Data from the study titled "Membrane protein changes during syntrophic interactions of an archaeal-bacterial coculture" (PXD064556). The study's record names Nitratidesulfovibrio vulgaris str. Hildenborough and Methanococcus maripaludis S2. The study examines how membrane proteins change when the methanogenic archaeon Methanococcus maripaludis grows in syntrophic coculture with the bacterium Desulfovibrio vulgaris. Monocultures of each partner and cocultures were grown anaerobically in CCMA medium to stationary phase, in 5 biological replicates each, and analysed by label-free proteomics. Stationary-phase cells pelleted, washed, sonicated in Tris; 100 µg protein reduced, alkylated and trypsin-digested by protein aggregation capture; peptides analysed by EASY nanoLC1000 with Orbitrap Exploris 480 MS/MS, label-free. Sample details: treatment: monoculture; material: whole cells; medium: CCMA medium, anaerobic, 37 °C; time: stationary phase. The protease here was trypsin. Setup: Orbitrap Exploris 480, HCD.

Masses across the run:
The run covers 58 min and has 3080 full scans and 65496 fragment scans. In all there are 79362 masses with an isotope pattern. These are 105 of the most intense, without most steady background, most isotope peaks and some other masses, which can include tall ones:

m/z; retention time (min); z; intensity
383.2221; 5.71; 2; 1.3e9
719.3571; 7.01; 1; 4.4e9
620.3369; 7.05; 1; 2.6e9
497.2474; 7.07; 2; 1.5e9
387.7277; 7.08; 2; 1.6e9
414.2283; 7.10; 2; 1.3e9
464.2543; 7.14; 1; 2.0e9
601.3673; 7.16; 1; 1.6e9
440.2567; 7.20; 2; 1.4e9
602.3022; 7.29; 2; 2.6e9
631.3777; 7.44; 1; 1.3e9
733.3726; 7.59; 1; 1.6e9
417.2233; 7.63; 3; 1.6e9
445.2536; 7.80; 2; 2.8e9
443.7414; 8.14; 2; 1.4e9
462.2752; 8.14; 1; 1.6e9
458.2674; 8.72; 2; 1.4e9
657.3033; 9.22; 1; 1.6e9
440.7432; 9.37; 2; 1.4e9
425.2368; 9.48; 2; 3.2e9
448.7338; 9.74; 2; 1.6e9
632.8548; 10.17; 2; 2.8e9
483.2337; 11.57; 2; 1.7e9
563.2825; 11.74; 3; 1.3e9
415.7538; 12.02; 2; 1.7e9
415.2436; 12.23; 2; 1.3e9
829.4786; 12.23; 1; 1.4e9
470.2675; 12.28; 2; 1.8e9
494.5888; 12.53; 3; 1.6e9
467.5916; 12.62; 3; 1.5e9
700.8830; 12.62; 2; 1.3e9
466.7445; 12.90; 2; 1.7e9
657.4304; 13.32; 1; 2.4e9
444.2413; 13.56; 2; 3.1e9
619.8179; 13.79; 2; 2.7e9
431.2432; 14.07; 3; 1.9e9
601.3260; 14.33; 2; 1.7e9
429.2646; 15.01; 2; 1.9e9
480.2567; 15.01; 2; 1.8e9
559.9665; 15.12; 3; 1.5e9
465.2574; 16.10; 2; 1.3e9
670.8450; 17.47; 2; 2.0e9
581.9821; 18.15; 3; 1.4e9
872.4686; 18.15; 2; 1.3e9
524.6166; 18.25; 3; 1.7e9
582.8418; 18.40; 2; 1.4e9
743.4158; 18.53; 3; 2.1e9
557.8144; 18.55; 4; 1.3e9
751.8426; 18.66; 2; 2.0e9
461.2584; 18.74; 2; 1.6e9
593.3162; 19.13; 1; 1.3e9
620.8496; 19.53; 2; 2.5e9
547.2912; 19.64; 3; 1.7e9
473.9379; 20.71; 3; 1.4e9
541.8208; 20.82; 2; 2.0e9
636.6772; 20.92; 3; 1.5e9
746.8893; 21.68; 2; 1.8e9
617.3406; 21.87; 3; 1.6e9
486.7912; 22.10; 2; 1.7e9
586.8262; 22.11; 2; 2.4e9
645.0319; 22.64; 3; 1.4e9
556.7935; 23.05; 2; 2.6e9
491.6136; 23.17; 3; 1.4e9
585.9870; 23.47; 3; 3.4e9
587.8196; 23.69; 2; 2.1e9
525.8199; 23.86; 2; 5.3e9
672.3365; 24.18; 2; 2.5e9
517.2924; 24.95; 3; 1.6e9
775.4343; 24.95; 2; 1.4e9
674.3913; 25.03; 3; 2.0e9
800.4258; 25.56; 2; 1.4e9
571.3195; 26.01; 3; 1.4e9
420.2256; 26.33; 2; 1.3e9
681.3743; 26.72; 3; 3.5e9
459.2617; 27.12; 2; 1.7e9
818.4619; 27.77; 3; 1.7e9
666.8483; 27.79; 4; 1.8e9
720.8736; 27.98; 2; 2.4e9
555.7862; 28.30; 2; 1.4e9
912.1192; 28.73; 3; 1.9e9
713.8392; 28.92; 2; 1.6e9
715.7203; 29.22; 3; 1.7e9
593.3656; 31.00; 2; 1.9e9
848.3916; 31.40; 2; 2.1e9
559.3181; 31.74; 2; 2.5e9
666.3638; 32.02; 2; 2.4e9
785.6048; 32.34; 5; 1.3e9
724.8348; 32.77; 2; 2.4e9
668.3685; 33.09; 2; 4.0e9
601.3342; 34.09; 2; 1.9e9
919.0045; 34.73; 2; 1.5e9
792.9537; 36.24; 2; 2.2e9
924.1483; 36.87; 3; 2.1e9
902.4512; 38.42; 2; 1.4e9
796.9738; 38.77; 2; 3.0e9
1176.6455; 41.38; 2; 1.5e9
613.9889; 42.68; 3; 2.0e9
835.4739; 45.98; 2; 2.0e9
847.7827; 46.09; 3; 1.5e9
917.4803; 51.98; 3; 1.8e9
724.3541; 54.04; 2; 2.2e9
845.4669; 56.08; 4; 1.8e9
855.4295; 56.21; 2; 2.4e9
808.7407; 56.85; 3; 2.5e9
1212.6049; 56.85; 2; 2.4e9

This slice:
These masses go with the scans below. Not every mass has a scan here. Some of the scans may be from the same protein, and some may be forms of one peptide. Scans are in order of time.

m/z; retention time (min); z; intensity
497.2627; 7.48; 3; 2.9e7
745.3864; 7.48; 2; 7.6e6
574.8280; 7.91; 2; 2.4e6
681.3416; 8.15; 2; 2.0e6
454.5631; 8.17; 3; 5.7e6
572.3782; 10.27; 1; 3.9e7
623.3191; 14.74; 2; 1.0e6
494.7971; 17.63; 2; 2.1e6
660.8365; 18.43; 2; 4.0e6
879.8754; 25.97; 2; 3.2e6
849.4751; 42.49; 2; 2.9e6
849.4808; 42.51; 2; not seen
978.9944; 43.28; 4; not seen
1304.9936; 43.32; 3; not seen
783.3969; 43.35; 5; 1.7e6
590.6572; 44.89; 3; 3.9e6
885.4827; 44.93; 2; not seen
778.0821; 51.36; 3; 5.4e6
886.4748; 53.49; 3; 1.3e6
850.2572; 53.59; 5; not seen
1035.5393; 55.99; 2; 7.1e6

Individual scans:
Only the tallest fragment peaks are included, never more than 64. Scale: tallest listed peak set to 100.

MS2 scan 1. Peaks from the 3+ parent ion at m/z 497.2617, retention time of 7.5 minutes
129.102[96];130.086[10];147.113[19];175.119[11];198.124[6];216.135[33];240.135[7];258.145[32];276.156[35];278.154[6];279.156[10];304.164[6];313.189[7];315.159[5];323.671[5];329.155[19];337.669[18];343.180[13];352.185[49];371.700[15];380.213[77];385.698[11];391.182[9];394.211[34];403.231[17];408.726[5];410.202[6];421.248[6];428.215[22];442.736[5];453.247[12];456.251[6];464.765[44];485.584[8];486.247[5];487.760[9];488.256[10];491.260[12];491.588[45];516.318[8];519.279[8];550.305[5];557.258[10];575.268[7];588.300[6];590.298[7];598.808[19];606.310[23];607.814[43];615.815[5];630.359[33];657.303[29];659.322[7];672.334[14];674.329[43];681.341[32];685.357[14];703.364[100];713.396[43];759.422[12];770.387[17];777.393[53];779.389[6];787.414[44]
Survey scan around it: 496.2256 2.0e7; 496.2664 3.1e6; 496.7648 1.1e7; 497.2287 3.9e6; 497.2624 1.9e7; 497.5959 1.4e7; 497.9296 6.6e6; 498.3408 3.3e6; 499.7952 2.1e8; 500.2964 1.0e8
Peptide call: KMREEIPSKDEK (very strong, 99%)
Peak identities: 129.102: y1-H2O, 130.086: y1-NH3, 147.113: y1, 198.124: internal SK-H2O, 216.135: internal SK, 258.145: y2-H2O, 276.156: y2, 313.189: internal PSK, 329.155: b5-NH3^2+, 337.669: b5^2+, 343.180: y6-H2O^2+, 352.185: y6^2+, 385.698: b6-NH3^2+, 391.182: y3, 394.211: b6^2+, 408.726: y7^2+, 428.215: internal PSKD, 442.736: b7^2+, 491.260: prec-H2O^3+, 491.588: prec-NH3^3+, 519.279: y4, 550.305: b9^2+, 557.258: internal PSKDE, 588.300: y5-H2O, 598.808: b10-H2O^2+, 606.310: y5, 607.814: b10^2+, 615.815: y10^2+, 657.303: b5-NH3, 672.334: b11^2+, 674.329: b5, 681.341: y11^2+, 685.357: y6-H2O, 703.364: y6, 759.422: a6, 770.387: b6-NH3, 787.414: b6

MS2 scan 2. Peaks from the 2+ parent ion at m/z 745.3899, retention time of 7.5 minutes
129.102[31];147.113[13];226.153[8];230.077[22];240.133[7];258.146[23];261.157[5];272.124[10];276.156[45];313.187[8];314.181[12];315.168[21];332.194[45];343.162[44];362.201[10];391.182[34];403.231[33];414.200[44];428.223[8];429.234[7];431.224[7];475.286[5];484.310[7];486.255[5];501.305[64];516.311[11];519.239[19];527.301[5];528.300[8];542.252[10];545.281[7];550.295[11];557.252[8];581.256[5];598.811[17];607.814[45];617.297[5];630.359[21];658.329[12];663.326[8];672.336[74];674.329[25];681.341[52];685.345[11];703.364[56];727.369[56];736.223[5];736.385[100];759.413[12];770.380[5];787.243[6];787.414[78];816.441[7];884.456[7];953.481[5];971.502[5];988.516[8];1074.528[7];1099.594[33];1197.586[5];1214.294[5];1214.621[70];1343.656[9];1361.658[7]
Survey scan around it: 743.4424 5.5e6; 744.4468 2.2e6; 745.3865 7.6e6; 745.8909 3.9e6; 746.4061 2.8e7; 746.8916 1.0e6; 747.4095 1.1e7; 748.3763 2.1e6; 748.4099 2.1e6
The same neutral mass as scan 1, in a different charge state and at about the same time. Shared peaks include that scan's b9^2+, b10^2+, b11^2+, y1, y2, y3, y6 and y11^2+.
Peptide call: KMREEIPSKDEK (very strong, 99%)
Peak identities: 129.102: y1-H2O, 147.113: y1, 258.146: y2-H2O, 276.156: y2, 313.187: internal PSK, 391.182: y3, 486.255: b8^2+, 545.281: b4, 550.295: b9^2+, 598.811: b10-H2O^2+, 607.814: b10^2+, 663.326: b11-H2O^2+, 672.336: b11^2+, 674.329: b5, 681.341: y11^2+, 685.345: y6-H2O, 703.364: y6, 736.385: prec-H2O^2+, 759.413: a6, 770.380: b6-NH3, 787.414: b6, 816.441: y7, 884.456: b7, 953.481: b8-H2O, 971.502: b8, 1074.528: y9, 1099.594: b9, 1197.586: b10-NH3, 1214.621: b10, 1343.656: b11, 1361.658: y11

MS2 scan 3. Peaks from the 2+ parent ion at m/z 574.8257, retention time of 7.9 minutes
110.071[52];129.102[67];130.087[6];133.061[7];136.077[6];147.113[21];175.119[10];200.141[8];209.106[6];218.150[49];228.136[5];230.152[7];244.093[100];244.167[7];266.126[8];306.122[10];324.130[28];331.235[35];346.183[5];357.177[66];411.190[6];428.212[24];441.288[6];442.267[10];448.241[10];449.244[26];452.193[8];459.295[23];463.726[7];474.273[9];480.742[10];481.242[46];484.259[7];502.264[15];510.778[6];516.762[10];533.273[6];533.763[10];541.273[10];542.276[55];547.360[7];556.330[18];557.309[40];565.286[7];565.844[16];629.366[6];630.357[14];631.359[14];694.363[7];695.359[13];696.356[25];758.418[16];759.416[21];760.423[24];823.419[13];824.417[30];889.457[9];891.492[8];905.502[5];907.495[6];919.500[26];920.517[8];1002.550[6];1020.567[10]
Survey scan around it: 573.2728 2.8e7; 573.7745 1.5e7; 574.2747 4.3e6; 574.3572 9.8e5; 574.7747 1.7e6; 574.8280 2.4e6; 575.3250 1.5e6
Peptide call: KTPNRYEIK (weak, 60%) or something else (weak, 40%)
Peak identities: 129.102: y1-H2O, 130.087: y1-NH3, 136.077: imm(Y), 147.113: y1, 230.152: b2, 502.264: y8-NH3^2+, 510.778: y8^2+, 760.423: b6, 889.457: b7, 919.500: y7, 1002.550: b8, 1020.567: y8

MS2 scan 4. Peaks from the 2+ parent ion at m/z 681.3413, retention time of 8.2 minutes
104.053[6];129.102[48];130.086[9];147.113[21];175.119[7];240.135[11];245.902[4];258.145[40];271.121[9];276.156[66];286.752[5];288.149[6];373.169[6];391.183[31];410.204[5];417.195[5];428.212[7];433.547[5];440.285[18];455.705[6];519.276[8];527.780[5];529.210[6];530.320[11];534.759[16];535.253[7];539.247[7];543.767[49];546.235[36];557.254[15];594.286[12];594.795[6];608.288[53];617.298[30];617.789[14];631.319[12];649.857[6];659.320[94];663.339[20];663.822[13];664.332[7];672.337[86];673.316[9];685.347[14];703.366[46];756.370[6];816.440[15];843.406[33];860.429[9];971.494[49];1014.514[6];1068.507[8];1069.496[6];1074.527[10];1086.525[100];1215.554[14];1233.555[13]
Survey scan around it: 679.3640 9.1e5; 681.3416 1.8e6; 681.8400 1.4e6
Against scan 1, this peptide measures about 128.10 Da lighter. The peaks in common include scan 1's y1, y2, y3, y4 and y6. Moved by the same mass, divided by the ion's charge: scan 1's b5 to 546.235 (b4 here), b6 to 659.320 (b5 here), b10^2+ to 543.767 (b9^2+ here), b11^2+ to 608.288 (b10^2+ here).
Peptide call: MREEIPSKDEK (very strong, 99%)
Peak identities: 104.053: imm(M), 129.102: y1-H2O, 130.086: y1-NH3, 147.113: y1, 258.145: y2-H2O, 271.121: b2-NH3, 276.156: y2, 288.149: b2, 373.169: y3-H2O, 391.183: y3, 417.195: b3, 428.212: internal PSKD, 519.276: y4, 529.210: b4-NH3, 534.759: b9-H2O^2+, 535.253: b9-NH3^2+, 543.767: b9^2+, 546.235: b4, 557.254: internal PSKDE, 608.288: b10^2+, 631.319: a5, 659.320: b5, 672.337: prec-H2O^2+, 685.347: y6-H2O, 703.366: y6, 756.370: b6, 816.440: y7, 843.406: b7, 971.494: b8, 1068.507: b9-H2O, 1069.496: b9-NH3, 1074.527: y9, 1086.525: b9, 1215.554: b10

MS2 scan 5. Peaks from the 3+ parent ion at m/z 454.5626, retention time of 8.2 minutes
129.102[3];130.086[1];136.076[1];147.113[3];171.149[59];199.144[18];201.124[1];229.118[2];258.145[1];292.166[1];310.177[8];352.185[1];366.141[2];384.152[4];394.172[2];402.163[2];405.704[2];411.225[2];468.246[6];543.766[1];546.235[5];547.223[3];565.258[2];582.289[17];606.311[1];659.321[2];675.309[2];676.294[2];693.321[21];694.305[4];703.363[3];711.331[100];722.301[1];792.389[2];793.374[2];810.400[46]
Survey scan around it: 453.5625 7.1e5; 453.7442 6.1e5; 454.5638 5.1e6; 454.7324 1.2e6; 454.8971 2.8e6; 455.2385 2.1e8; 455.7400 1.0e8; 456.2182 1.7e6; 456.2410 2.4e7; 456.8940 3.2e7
Same neutral mass as scan 4, in a different charge state and at about the same time. Shared peaks include scan 4's b4, b5, b9^2+, y1 and y6.
Peptide call: MREEIPSKDEK (strong, 90%)
Peak identities: 129.102: y1-H2O, 130.086: y1-NH3, 147.113: y1, 258.145: y2-H2O, 352.185: y6^2+, 543.766: b9^2+, 546.235: b4, 606.311: y5, 659.321: b5, 703.363: y6
Probable second peptide in the scan: VVENGTYK (2+, m/z 455.24): 199.144: b2, 310.177: y2, 411.225: y3, 468.246: y4, 582.289: y5, 711.331: y6, 810.400: y7

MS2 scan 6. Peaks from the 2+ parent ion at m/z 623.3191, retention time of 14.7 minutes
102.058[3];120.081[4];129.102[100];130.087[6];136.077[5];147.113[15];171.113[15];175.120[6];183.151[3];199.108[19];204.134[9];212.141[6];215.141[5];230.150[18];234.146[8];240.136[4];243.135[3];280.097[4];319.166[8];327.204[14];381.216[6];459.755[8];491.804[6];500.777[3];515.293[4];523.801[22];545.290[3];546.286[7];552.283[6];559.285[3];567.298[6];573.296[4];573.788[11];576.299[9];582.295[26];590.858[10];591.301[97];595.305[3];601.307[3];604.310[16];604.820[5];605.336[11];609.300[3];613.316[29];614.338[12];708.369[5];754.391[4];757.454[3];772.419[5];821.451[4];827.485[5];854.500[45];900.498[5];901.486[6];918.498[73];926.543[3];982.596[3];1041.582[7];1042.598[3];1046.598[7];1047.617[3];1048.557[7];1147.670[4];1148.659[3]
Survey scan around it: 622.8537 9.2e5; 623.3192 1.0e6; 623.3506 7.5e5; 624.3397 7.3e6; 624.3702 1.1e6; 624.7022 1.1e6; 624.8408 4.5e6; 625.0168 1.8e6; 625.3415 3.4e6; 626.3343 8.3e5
Peptide call: unassigned

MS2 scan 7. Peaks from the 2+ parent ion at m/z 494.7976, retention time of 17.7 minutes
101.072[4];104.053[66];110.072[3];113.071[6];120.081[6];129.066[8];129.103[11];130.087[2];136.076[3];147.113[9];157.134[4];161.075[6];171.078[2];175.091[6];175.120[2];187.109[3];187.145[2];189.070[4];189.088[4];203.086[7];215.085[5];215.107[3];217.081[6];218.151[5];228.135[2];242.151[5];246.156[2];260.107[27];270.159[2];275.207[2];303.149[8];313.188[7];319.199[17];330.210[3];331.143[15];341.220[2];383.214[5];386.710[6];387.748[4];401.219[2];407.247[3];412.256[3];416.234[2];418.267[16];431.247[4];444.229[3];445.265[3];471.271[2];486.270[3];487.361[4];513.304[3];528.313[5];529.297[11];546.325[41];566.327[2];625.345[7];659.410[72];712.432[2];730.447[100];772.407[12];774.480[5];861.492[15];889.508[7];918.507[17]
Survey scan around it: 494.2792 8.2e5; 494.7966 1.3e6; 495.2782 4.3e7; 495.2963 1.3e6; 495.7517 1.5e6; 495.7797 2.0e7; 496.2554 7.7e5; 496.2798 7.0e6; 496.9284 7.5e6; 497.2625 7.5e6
Peptide call: VDTWLVKK (strong, 90%)
Peak identities: 129.103: y1-H2O, 130.087: y1-NH3, 147.113: y1, 187.109: a2, 215.107: b2, 275.207: y2, 387.748: y6^2+, 445.265: y7^2+, 487.361: y4, 774.480: y6, 889.508: y7

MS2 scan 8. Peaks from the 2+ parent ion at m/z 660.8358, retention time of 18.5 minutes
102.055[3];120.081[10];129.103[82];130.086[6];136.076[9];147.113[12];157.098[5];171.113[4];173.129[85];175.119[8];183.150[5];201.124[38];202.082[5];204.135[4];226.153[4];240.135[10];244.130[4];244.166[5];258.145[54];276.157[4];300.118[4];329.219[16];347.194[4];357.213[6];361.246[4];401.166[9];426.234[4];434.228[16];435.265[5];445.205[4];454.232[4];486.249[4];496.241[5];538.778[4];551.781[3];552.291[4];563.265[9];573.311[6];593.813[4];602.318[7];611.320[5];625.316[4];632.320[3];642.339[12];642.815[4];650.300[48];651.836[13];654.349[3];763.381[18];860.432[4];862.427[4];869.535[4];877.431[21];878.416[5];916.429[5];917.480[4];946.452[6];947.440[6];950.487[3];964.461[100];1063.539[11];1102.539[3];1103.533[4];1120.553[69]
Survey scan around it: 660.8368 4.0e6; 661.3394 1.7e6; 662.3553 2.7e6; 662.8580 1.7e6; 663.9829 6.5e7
Peptide call: SLGVSNISESAEK (very strong, 99%)
Peak identities: 102.055: imm(E), 129.103: y1-H2O, 130.086: y1-NH3, 147.113: y1, 157.098: internal GV, 171.113: internal LG, 173.129: a2, 201.124: b2, 202.082: internal SN, 240.135: b3-H2O, 244.130: internal GVS, 258.145: b3, 276.157: y2, 329.219: a4, 347.194: y3, 357.213: b4, 426.234: b5-H2O, 434.228: y4, 551.781: y11-H2O^2+, 563.265: y5, 650.300: y6, 651.836: prec-H2O^2+, 654.349: b7-NH3, 763.381: y7, 877.431: y8, 946.452: y9-H2O, 947.440: y9-NH3, 964.461: y9, 1063.539: y10, 1102.539: y11-H2O, 1103.533: y11-NH3, 1120.553: y11

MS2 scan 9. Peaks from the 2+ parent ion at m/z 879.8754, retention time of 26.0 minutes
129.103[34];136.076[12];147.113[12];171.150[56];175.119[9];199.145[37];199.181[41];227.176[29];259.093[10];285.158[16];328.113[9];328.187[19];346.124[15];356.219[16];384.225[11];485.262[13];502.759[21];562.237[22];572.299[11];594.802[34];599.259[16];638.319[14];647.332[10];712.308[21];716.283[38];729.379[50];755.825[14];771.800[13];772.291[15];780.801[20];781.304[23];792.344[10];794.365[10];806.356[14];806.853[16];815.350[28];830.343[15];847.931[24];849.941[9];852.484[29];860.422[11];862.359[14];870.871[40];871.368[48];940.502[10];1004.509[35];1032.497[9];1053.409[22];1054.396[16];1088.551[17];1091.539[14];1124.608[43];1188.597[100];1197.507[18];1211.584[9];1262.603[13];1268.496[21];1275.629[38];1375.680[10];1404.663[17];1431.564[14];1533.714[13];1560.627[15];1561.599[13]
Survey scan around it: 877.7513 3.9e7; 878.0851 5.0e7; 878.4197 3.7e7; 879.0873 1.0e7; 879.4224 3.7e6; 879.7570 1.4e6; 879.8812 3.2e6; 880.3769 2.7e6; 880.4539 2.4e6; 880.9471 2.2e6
Peptide call: unassigned
A peptide near this m/z would explain some peaks: LIEESPSPIM(+15.99)TEELR (2+, m/z 880.45): 175.119: y1, 227.176: b2, 356.219: b3, 485.262: b4, 647.332: y5, 1004.509: y8, 1091.539: y9, 1188.597: y10, 1275.629: y11, 1404.663: y12, 1533.714: y13

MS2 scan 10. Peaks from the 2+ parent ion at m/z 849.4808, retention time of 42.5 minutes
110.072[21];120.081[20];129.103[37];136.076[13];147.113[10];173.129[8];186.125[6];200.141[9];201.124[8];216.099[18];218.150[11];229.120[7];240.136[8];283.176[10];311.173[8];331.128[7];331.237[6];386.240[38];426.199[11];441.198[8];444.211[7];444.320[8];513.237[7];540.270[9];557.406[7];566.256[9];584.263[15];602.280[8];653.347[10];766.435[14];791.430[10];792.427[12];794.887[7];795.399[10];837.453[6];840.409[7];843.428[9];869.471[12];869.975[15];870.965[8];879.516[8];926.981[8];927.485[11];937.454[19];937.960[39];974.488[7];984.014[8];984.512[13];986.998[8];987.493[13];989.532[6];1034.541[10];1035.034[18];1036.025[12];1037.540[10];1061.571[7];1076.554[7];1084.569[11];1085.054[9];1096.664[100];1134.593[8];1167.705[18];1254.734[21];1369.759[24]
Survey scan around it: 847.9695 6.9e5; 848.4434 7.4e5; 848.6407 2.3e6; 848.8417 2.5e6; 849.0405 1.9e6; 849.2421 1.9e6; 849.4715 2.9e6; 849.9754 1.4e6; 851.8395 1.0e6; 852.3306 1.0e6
Peptide call: GGTLDSAPDLDVLLLAK (strong, 90%)
Peak identities: 129.103: y1-H2O, 147.113: y1, 200.141: y2-H2O, 201.124: y2-NH3, 216.099: b3, 218.150: y2, 311.173: b4-H2O, 331.237: y3, 426.199: b5-H2O, 441.198: internal PDLD, 444.211: b5, 444.320: y4, 513.237: b6-H2O, 540.270: internal PDLDV, 557.406: y5, 584.263: b7-H2O, 602.280: b7, 1096.664: y10, 1167.705: y11, 1254.734: y12, 1369.759: y13

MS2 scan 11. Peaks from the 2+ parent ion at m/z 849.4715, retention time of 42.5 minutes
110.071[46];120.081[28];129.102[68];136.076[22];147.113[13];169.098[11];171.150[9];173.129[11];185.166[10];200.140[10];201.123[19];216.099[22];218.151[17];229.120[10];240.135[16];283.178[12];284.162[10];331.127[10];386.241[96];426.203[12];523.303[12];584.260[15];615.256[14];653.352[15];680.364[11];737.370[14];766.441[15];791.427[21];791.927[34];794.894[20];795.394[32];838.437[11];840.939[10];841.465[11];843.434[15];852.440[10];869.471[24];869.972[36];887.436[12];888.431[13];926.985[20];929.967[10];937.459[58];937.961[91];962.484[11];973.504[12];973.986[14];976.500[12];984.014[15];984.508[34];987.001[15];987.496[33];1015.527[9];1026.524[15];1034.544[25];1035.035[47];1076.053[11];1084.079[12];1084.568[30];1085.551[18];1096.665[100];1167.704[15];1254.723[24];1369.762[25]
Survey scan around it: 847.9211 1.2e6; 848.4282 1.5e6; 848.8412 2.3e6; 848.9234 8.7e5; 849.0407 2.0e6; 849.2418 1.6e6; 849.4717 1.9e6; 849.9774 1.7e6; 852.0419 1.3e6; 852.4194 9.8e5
Same precursor as scan 10 and at about the same time. Shared peaks include that scan's b3, y1, y2, y10, y11, y12 and y13.
Peptide call: GGTLDSAPDLDVLLLAK (strong, 90%)
Peak identities: 129.102: y1-H2O, 147.113: y1, 200.140: y2-H2O, 201.123: y2-NH3, 216.099: b3, 218.151: y2, 426.203: b5-H2O, 1096.665: y10, 1167.704: y11, 1254.723: y12, 1369.762: y13

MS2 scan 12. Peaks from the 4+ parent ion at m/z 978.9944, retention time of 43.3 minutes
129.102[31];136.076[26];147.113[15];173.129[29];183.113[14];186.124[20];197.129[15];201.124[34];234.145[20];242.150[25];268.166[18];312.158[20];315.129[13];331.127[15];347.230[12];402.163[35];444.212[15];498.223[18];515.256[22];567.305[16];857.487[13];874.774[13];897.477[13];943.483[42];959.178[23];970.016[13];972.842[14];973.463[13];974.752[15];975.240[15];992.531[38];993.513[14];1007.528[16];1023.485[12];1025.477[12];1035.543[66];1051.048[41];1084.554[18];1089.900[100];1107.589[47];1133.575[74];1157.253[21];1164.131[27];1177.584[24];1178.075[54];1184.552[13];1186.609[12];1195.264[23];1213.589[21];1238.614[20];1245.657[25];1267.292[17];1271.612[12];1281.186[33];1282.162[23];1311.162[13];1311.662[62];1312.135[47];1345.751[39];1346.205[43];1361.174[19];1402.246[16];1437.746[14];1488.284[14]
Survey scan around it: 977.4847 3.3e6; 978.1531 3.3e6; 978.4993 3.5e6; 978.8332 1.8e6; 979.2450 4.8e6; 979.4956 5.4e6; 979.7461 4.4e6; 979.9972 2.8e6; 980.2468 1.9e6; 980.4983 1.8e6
Peptide call: ISENAMYETALEAYILSKPDEKDREDVLNEVLSK (very strong, 99%)
Peak identities: 129.102: y1-H2O, 136.076: imm(Y), 147.113: y1, 173.129: a2, 183.113: b2-H2O, 201.124: b2, 234.145: y2, 312.158: b3-H2O, 315.129: internal ENA, 331.127: internal SEN, 347.230: y3, 402.163: internal SENA, 444.212: b4, 498.223: b5-NH3, 515.256: b5, 897.477: y23^3+, 943.483: y16^2+, 974.752: prec-NH3^4+, 992.531: y26^3+, 1007.528: y17^2+, 1035.543: y27^3+, 1051.048: y18^2+, 1089.900: y28^3+, 1107.589: y19^2+, 1133.575: y29^3+, 1157.253: y30^3+, 1164.131: y20^2+, 1195.264: y31^3+, 1245.657: y21^2+, 1267.292: y33^3+, 1281.186: y22^2+, 1402.246: y24^2+, 1437.746: y25^2+, 1488.284: y26^2+

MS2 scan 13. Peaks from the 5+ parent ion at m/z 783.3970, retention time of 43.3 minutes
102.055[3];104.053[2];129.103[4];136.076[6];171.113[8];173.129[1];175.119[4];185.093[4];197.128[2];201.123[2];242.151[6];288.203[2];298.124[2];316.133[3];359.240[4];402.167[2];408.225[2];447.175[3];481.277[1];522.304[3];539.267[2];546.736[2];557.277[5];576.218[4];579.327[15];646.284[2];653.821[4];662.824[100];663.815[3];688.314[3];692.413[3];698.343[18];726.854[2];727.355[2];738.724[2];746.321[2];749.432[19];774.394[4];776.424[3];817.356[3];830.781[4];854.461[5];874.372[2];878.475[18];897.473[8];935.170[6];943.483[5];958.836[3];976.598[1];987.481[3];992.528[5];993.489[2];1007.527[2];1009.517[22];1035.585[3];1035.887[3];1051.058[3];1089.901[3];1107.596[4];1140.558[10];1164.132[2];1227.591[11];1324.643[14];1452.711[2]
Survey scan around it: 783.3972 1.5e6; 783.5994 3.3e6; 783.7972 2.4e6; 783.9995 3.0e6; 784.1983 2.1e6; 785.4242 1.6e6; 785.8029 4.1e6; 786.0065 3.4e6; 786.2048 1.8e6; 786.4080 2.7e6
Same neutral mass as scan 12, in a different charge state and at about the same time. Shared peaks include scan 12's y16^2+, y17^2+, y18^2+, y19^2+, y20^2+, y23^3+, y26^3+ and y28^3+.
Peptide call: ISENAMYETALEAYILSKPDEKDREDVLNEVLSK (strong, 90%)
Peak identities: 102.055: imm(E), 104.053: imm(M), 129.103: y1-H2O, 136.076: imm(Y), 173.129: a2, 201.123: b2, 646.284: b6, 738.724: y19^3+, 776.424: y20^3+, 830.781: y21^3+, 854.461: y22^3+, 897.473: y23^3+, 935.170: y24^3+, 943.483: y16^2+, 958.836: y25^3+, 992.528: y26^3+, 1007.527: y17^2+, 1051.058: y18^2+, 1089.901: y28^3+, 1107.596: y19^2+, 1164.132: y20^2+

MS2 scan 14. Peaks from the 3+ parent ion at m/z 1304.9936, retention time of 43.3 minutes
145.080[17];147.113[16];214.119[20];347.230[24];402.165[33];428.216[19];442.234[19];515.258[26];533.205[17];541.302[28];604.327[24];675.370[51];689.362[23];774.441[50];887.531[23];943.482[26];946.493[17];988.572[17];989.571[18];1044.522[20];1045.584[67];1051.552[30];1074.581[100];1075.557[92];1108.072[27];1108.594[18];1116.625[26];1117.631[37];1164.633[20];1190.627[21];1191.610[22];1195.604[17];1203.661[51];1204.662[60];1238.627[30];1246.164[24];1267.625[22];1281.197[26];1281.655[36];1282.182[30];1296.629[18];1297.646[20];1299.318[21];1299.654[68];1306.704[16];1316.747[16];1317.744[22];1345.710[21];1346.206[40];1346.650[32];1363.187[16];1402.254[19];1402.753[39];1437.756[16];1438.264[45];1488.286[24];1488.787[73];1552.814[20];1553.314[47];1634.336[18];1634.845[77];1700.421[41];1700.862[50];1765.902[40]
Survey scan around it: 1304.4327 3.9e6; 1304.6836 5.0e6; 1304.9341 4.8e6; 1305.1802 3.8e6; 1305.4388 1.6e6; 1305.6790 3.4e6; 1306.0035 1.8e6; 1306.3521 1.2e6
The same neutral mass as scan 12, in a different charge state and at about the same time. The peaks in common include that scan's y1, y3, y16^2+, y22^2+, y24^2+, y25^2+ and y26^2+.
Peptide call: ISENAMYETALEAYILSKPDEKDREDVLNEVLSK (strong, 90%)
Peak identities: 147.113: y1, 347.230: y3, 943.482: y16^2+, 1281.197: y22^2+, 1299.318: prec-NH3^3+, 1299.654: prec-NH3^3+ isotope, 1345.710: y23^2+, 1346.206: y23^2+ isotope, 1402.254: y24^2+, 1402.753: y24^2+ isotope, 1437.756: y25^2+, 1438.264: y25^2+ isotope, 1488.286: y26^2+, 1488.787: y26^2+ isotope, 1552.814: y27^2+, 1553.314: y27^2+ isotope, 1634.336: y28^2+

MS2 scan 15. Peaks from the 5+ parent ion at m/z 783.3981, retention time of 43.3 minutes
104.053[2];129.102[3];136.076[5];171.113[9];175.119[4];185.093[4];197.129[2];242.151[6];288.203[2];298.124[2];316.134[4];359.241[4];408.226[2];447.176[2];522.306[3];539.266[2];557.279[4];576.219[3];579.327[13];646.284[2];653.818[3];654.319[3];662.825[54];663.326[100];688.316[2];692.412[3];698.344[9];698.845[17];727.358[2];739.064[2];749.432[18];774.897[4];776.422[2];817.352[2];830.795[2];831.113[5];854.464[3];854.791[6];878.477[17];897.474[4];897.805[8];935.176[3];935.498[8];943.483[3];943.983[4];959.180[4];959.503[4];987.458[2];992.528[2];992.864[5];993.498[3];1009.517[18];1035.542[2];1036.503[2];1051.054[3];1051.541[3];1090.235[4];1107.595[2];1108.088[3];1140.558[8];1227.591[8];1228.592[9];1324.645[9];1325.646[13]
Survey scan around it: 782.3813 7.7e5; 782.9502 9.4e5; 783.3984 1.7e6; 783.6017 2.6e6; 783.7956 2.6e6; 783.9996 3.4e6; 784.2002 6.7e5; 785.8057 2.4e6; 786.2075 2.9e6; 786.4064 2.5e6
Same precursor as scan 13 and at about the same time. Shared peaks include scan 13's y18^2+, y19^2+, y20^3+, y21^3+, y22^3+, y23^3+, y24^3+ and y26^3+.
Peptide call: ISENAMYETALEAYILSKPDEKDREDVLNEVLSK (strong, 90%)
Peak identities: 104.053: imm(M), 129.102: y1-H2O, 136.076: imm(Y), 646.284: b6, 776.422: y20^3+, 830.795: y21^3+, 854.464: y22^3+, 854.791: y22^3+ isotope, 897.474: y23^3+, 897.805: y23^3+ isotope, 935.176: y24^3+, 943.483: y16^2+, 943.983: y16^2+ isotope, 992.528: y26^3+, 992.864: y26^3+ isotope, 1035.542: y27^3+, 1051.054: y18^2+, 1107.595: y19^2+, 1108.088: y19^2+ isotope

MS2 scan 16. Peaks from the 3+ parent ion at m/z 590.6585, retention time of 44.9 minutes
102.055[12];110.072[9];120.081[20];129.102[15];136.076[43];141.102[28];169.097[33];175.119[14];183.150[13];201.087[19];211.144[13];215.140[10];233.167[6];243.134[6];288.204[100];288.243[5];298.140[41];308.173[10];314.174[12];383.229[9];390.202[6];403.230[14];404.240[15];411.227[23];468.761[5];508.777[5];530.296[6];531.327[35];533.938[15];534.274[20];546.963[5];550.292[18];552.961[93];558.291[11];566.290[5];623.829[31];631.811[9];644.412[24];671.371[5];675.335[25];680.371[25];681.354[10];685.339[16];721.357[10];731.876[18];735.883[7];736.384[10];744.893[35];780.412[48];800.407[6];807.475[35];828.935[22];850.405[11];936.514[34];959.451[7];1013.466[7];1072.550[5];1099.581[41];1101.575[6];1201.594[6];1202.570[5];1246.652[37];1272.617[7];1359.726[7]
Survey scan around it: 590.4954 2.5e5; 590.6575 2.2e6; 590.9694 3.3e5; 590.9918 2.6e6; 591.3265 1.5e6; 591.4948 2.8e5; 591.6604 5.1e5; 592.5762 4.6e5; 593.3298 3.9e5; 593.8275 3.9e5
Peptide call: IPAEIFYEYIKDLR (very strong, 99%)
Peak identities: 102.055: imm(E), 120.081: imm(F), 136.076: imm(Y), 141.102: internal PA-CO, 169.097: internal PA, 175.119: y1, 183.150: a2, 201.087: internal AE, 211.144: b2, 215.140: internal EI-CO, 243.134: internal EI, 288.204: y2, 298.140: internal PAE, 314.174: internal AEI, 383.229: a4, 390.202: internal EIF, 403.230: y3, 404.240: y6^2+, 411.227: b4, 468.761: y7^2+, 531.327: y4, 550.292: y8^2+, 552.961: y13^3+, 558.291: internal PAEIF, 623.829: y9^2+, 644.412: y5, 671.371: b6, 680.371: y10^2+, 721.357: internal PAEIFY, 735.883: y11-H2O^2+, 736.384: y11-NH3^2+, 744.893: y11^2+, 780.412: y12^2+, 807.475: y6, 828.935: y13^2+, 936.514: y7, 1099.581: y8, 1246.652: y9, 1359.726: y10

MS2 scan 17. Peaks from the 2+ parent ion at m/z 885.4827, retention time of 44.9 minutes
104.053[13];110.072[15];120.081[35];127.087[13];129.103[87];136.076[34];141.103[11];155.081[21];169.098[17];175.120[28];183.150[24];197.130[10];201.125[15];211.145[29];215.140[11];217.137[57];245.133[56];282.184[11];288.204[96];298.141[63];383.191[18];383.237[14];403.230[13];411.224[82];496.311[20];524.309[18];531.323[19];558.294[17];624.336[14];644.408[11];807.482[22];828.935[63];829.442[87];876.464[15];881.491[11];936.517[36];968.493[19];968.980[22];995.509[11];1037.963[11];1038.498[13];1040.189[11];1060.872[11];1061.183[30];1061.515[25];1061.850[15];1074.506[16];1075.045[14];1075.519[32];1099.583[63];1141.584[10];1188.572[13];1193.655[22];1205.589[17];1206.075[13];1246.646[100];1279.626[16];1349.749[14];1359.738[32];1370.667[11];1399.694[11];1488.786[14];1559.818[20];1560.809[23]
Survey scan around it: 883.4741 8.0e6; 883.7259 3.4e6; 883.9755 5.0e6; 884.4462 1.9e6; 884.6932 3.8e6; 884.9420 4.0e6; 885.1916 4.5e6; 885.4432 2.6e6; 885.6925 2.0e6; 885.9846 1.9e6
The same neutral mass as scan 16, at another charge and at about the same time. Recurring here: scan 16's y4, y5, y6, y7, y8, y9, y10 and y13^2+.
Peptide call: IPAEIFYEYIKDLR (very strong, 99%)
Peak identities: 120.081: imm(F), 136.076: imm(Y), 141.103: internal PA-CO, 169.098: internal PA, 175.120: y1, 183.150: a2, 211.145: b2, 282.184: b3, 288.204: y2, 298.141: internal PAE, 403.230: y3, 411.224: b4, 496.311: a5, 524.309: b5, 531.323: y4, 558.294: internal PAEIF, 644.408: y5, 807.482: y6, 828.935: y13^2+, 829.442: y13^2+ isotope, 876.464: prec-H2O^2+, 936.517: y7, 1099.583: y8, 1246.646: y9, 1359.738: y10, 1488.786: y11, 1559.818: y12, 1560.809: y12 isotope

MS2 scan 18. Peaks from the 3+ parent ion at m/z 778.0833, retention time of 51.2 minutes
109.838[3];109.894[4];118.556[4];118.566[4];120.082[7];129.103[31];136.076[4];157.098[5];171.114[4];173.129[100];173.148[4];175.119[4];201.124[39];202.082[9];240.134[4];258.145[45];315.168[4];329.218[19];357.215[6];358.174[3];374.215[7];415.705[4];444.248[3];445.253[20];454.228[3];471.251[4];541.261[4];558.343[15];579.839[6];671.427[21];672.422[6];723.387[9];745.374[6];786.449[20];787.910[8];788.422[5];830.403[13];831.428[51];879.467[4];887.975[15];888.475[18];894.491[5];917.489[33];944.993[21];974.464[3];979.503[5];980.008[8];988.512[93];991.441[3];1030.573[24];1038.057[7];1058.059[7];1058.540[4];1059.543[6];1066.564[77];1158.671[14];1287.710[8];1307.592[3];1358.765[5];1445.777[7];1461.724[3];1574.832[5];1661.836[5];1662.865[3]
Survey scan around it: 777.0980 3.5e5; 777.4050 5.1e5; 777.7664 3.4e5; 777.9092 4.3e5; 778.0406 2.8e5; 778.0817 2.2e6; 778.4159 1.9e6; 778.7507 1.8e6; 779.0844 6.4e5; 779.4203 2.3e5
Compared with scan 8, this peptide measures about 1011.57 Da heavier. The peaks in common include that scan's b2, b3 and b4. Moved by the same mass: scan 8's y1 to 1158.671 (y10 here), y2 to 1287.710 (y11 here), y3 to 1358.765 (y12 here), y4 to 1445.777 (y13 here), y5 to 1574.832 (y14 here).
Peptide call: SLGVSNISESAEKIMDIIAQAR (very strong, 99%)
Peak identities: 129.103: internal GV-CO, 157.098: internal GV, 171.114: internal LG, 173.129: a2, 175.119: y1, 201.124: b2, 202.082: internal SN, 240.134: b3-H2O, 258.145: b3, 315.168: internal SNI, 329.218: a4, 357.215: b4, 358.174: internal GVSN, 374.215: y3, 444.248: b5, 445.253: y4, 541.261: b6-NH3, 558.343: y5, 579.839: y10^2+, 671.427: y6, 723.387: y13^2+, 786.449: y7, 787.910: y14^2+, 831.428: y15^2+, 879.467: y16-NH3^2+, 887.975: y16^2+, 888.475: y16^2+ isotope, 917.489: y8, 944.993: y17^2+, 974.464: b10, 979.503: y18-H2O^2+, 980.008: b19^2+, 988.512: y18^2+, 1030.573: y9, 1038.057: y19^2+, 1058.059: y20-NH3^2+, 1066.564: y20^2+, 1158.671: y10, 1287.710: y11, 1358.765: y12, 1445.777: y13, 1574.832: y14, 1661.836: b16

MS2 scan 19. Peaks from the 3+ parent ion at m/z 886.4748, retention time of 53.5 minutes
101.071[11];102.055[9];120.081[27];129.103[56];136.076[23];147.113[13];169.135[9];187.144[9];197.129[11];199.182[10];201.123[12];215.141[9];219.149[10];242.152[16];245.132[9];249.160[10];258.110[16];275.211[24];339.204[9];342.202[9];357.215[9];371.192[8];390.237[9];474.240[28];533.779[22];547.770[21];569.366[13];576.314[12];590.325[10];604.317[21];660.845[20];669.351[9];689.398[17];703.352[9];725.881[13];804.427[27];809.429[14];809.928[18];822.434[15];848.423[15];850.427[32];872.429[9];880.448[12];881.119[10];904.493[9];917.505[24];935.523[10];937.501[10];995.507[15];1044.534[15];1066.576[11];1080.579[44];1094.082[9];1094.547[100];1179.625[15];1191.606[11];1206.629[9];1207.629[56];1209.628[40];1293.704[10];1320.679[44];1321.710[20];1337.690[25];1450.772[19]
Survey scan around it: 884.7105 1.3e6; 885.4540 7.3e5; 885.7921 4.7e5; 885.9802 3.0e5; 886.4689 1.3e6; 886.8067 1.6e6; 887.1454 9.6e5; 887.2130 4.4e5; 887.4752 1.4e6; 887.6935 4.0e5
Peptide call: FVNARDFPFILQEYLDLWDKK (strong, 90%)
Peak identities: 101.071: imm(Q), 102.055: imm(E), 120.081: imm(F), 129.103: y1-H2O, 136.076: imm(Y), 147.113: y1, 219.149: a2, 242.152: internal LQ, 245.132: internal FP, 258.110: internal QE, 275.211: y2, 342.202: internal LDL, 371.192: internal LQE, 390.237: y3, 474.240: b8^2+, 547.770: b9^2+, 576.314: y4, 604.317: b10^2+, 669.351: y10^2+, 689.398: y5, 703.352: b6, 725.881: y11^2+, 804.427: y6, 822.434: a7, 850.427: b7, 880.448: prec-H2O^3+, 904.493: y14^2+, 917.505: y7, 1080.579: y8, 1094.547: b9, 1191.606: y9-H2O, 1207.629: b10, 1209.628: y9, 1337.690: y10, 1450.772: y11

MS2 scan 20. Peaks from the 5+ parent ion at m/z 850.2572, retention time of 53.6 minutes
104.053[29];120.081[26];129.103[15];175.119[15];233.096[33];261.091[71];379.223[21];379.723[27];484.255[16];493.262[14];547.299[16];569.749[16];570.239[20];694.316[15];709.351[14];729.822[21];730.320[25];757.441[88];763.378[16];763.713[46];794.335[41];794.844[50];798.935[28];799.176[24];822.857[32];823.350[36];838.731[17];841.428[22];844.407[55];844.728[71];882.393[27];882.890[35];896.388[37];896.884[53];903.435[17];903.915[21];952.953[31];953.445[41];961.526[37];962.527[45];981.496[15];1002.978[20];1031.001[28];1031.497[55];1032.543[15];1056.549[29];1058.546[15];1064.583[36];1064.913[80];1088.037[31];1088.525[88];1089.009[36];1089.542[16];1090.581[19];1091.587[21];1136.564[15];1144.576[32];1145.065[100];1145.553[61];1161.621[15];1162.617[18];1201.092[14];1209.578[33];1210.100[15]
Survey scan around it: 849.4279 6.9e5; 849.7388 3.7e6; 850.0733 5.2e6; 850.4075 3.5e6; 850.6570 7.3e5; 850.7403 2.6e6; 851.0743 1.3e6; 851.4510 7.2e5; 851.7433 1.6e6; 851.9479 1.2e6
Peptide call: no peptide assigned

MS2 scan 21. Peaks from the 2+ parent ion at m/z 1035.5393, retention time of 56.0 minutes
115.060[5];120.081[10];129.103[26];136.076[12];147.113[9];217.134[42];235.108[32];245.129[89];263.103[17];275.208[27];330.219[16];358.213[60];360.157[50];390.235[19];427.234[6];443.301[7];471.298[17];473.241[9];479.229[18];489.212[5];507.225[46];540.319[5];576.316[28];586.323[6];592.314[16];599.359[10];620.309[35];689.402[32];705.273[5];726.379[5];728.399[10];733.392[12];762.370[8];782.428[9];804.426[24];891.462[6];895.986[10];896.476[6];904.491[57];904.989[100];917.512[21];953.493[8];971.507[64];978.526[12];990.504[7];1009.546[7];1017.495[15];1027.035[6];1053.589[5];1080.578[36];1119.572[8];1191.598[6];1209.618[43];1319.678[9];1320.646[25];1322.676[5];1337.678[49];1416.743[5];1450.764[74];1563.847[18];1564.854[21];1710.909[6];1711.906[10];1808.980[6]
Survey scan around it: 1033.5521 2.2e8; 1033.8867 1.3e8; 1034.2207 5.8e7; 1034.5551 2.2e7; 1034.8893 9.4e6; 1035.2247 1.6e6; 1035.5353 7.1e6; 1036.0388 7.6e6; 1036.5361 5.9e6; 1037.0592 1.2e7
Relative to scan 19, this peptide measures about 587.34 Da lighter. Recurring here: that scan's y5, y6, y7, y8, y9, y10, y11 and y14^2+.
Peptide call: DFPFILQEYLDLWDKK (very strong, 99%)
Peak identities: 120.081: imm(F), 129.103: y1-H2O, 136.076: imm(Y), 147.113: y1, 217.134: internal FP-CO, 235.108: a2, 245.129: internal FP, 263.103: b2, 275.208: y2, 358.213: internal PFI, 360.157: b3, 390.235: y3, 471.298: internal PFIL, 479.229: a4, 489.212: b4-H2O, 507.225: b4, 576.316: y4, 592.314: a5, 599.359: internal PFILQ, 620.309: b5, 689.402: y5, 728.399: internal PFILQE, 733.392: b6, 782.428: y12^2+, 804.426: y6, 904.491: y14^2+, 904.989: y14^2+ isotope, 917.512: y7, 990.504: b8, 1080.578: y8, 1191.598: y9-H2O, 1209.618: y9, 1319.678: y10-H2O, 1320.646: y10-NH3, 1337.678: y10, 1450.764: y11, 1563.847: y12, 1564.854: y12 isotope, 1710.909: y13, 1711.906: y13 isotope

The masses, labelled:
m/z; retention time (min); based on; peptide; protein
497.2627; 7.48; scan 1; KMREEIPSKDEK; thiC
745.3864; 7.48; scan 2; KMREEIPSKDEK; thiC
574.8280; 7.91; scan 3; KTPNRYEIK (uncertain); MMP1472 (or a close relative), if the peptide is right
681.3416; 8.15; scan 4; MREEIPSKDEK; thiC
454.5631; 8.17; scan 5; MREEIPSKDEK; thiC
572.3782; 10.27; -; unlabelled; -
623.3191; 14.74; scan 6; unlabelled; -
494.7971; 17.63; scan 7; VDTWLVKK; MMP1472 (or a close relative)
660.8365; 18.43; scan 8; SLGVSNISESAEK; MMP1472 (or a close relative)
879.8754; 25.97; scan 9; unlabelled; -
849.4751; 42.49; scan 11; GGTLDSAPDLDVLLLAK; MMP1472 (or a close relative)
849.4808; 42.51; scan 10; GGTLDSAPDLDVLLLAK; MMP1472 (or a close relative)
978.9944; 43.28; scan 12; ISENAMYETALEAYILSKPDEKDREDVLNEVLSK; MMP1472 (or a close relative)
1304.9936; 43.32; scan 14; ISENAMYETALEAYILSKPDEKDREDVLNEVLSK; MMP1472 (or a close relative)
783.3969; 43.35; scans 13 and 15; ISENAMYETALEAYILSKPDEKDREDVLNEVLSK; MMP1472 (or a close relative)
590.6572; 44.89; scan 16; IPAEIFYEYIKDLR; MMP1472 (or a close relative)
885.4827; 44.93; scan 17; IPAEIFYEYIKDLR; MMP1472 (or a close relative)
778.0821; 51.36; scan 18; SLGVSNISESAEKIMDIIAQAR; MMP1472 (or a close relative)
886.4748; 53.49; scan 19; FVNARDFPFILQEYLDLWDKK; MMP1472 (or a close relative)
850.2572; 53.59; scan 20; unlabelled; -
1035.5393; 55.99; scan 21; DFPFILQEYLDLWDKK; MMP1472 (or a close relative)

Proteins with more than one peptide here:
- Scans 1, 2, 4 and 5: 2 peptides of Phosphomethylpyrimidine synthase (thiC, P61428). These scans cover residues 395-406 of its 426 residues.
- Scans 7, 8, 10, 11, 12, 13, 14, 15, 16, 17, 18, 19 and 21: 8 peptides of RNA-free ribonuclease P (MMP1472, Q6LX80). These scans cover residues 21-42, 77-84, 93-106, 115-148, 163-179 and 203-223 of its 223 residues. Each could also come from a close relative. Scan 3 may belong here too.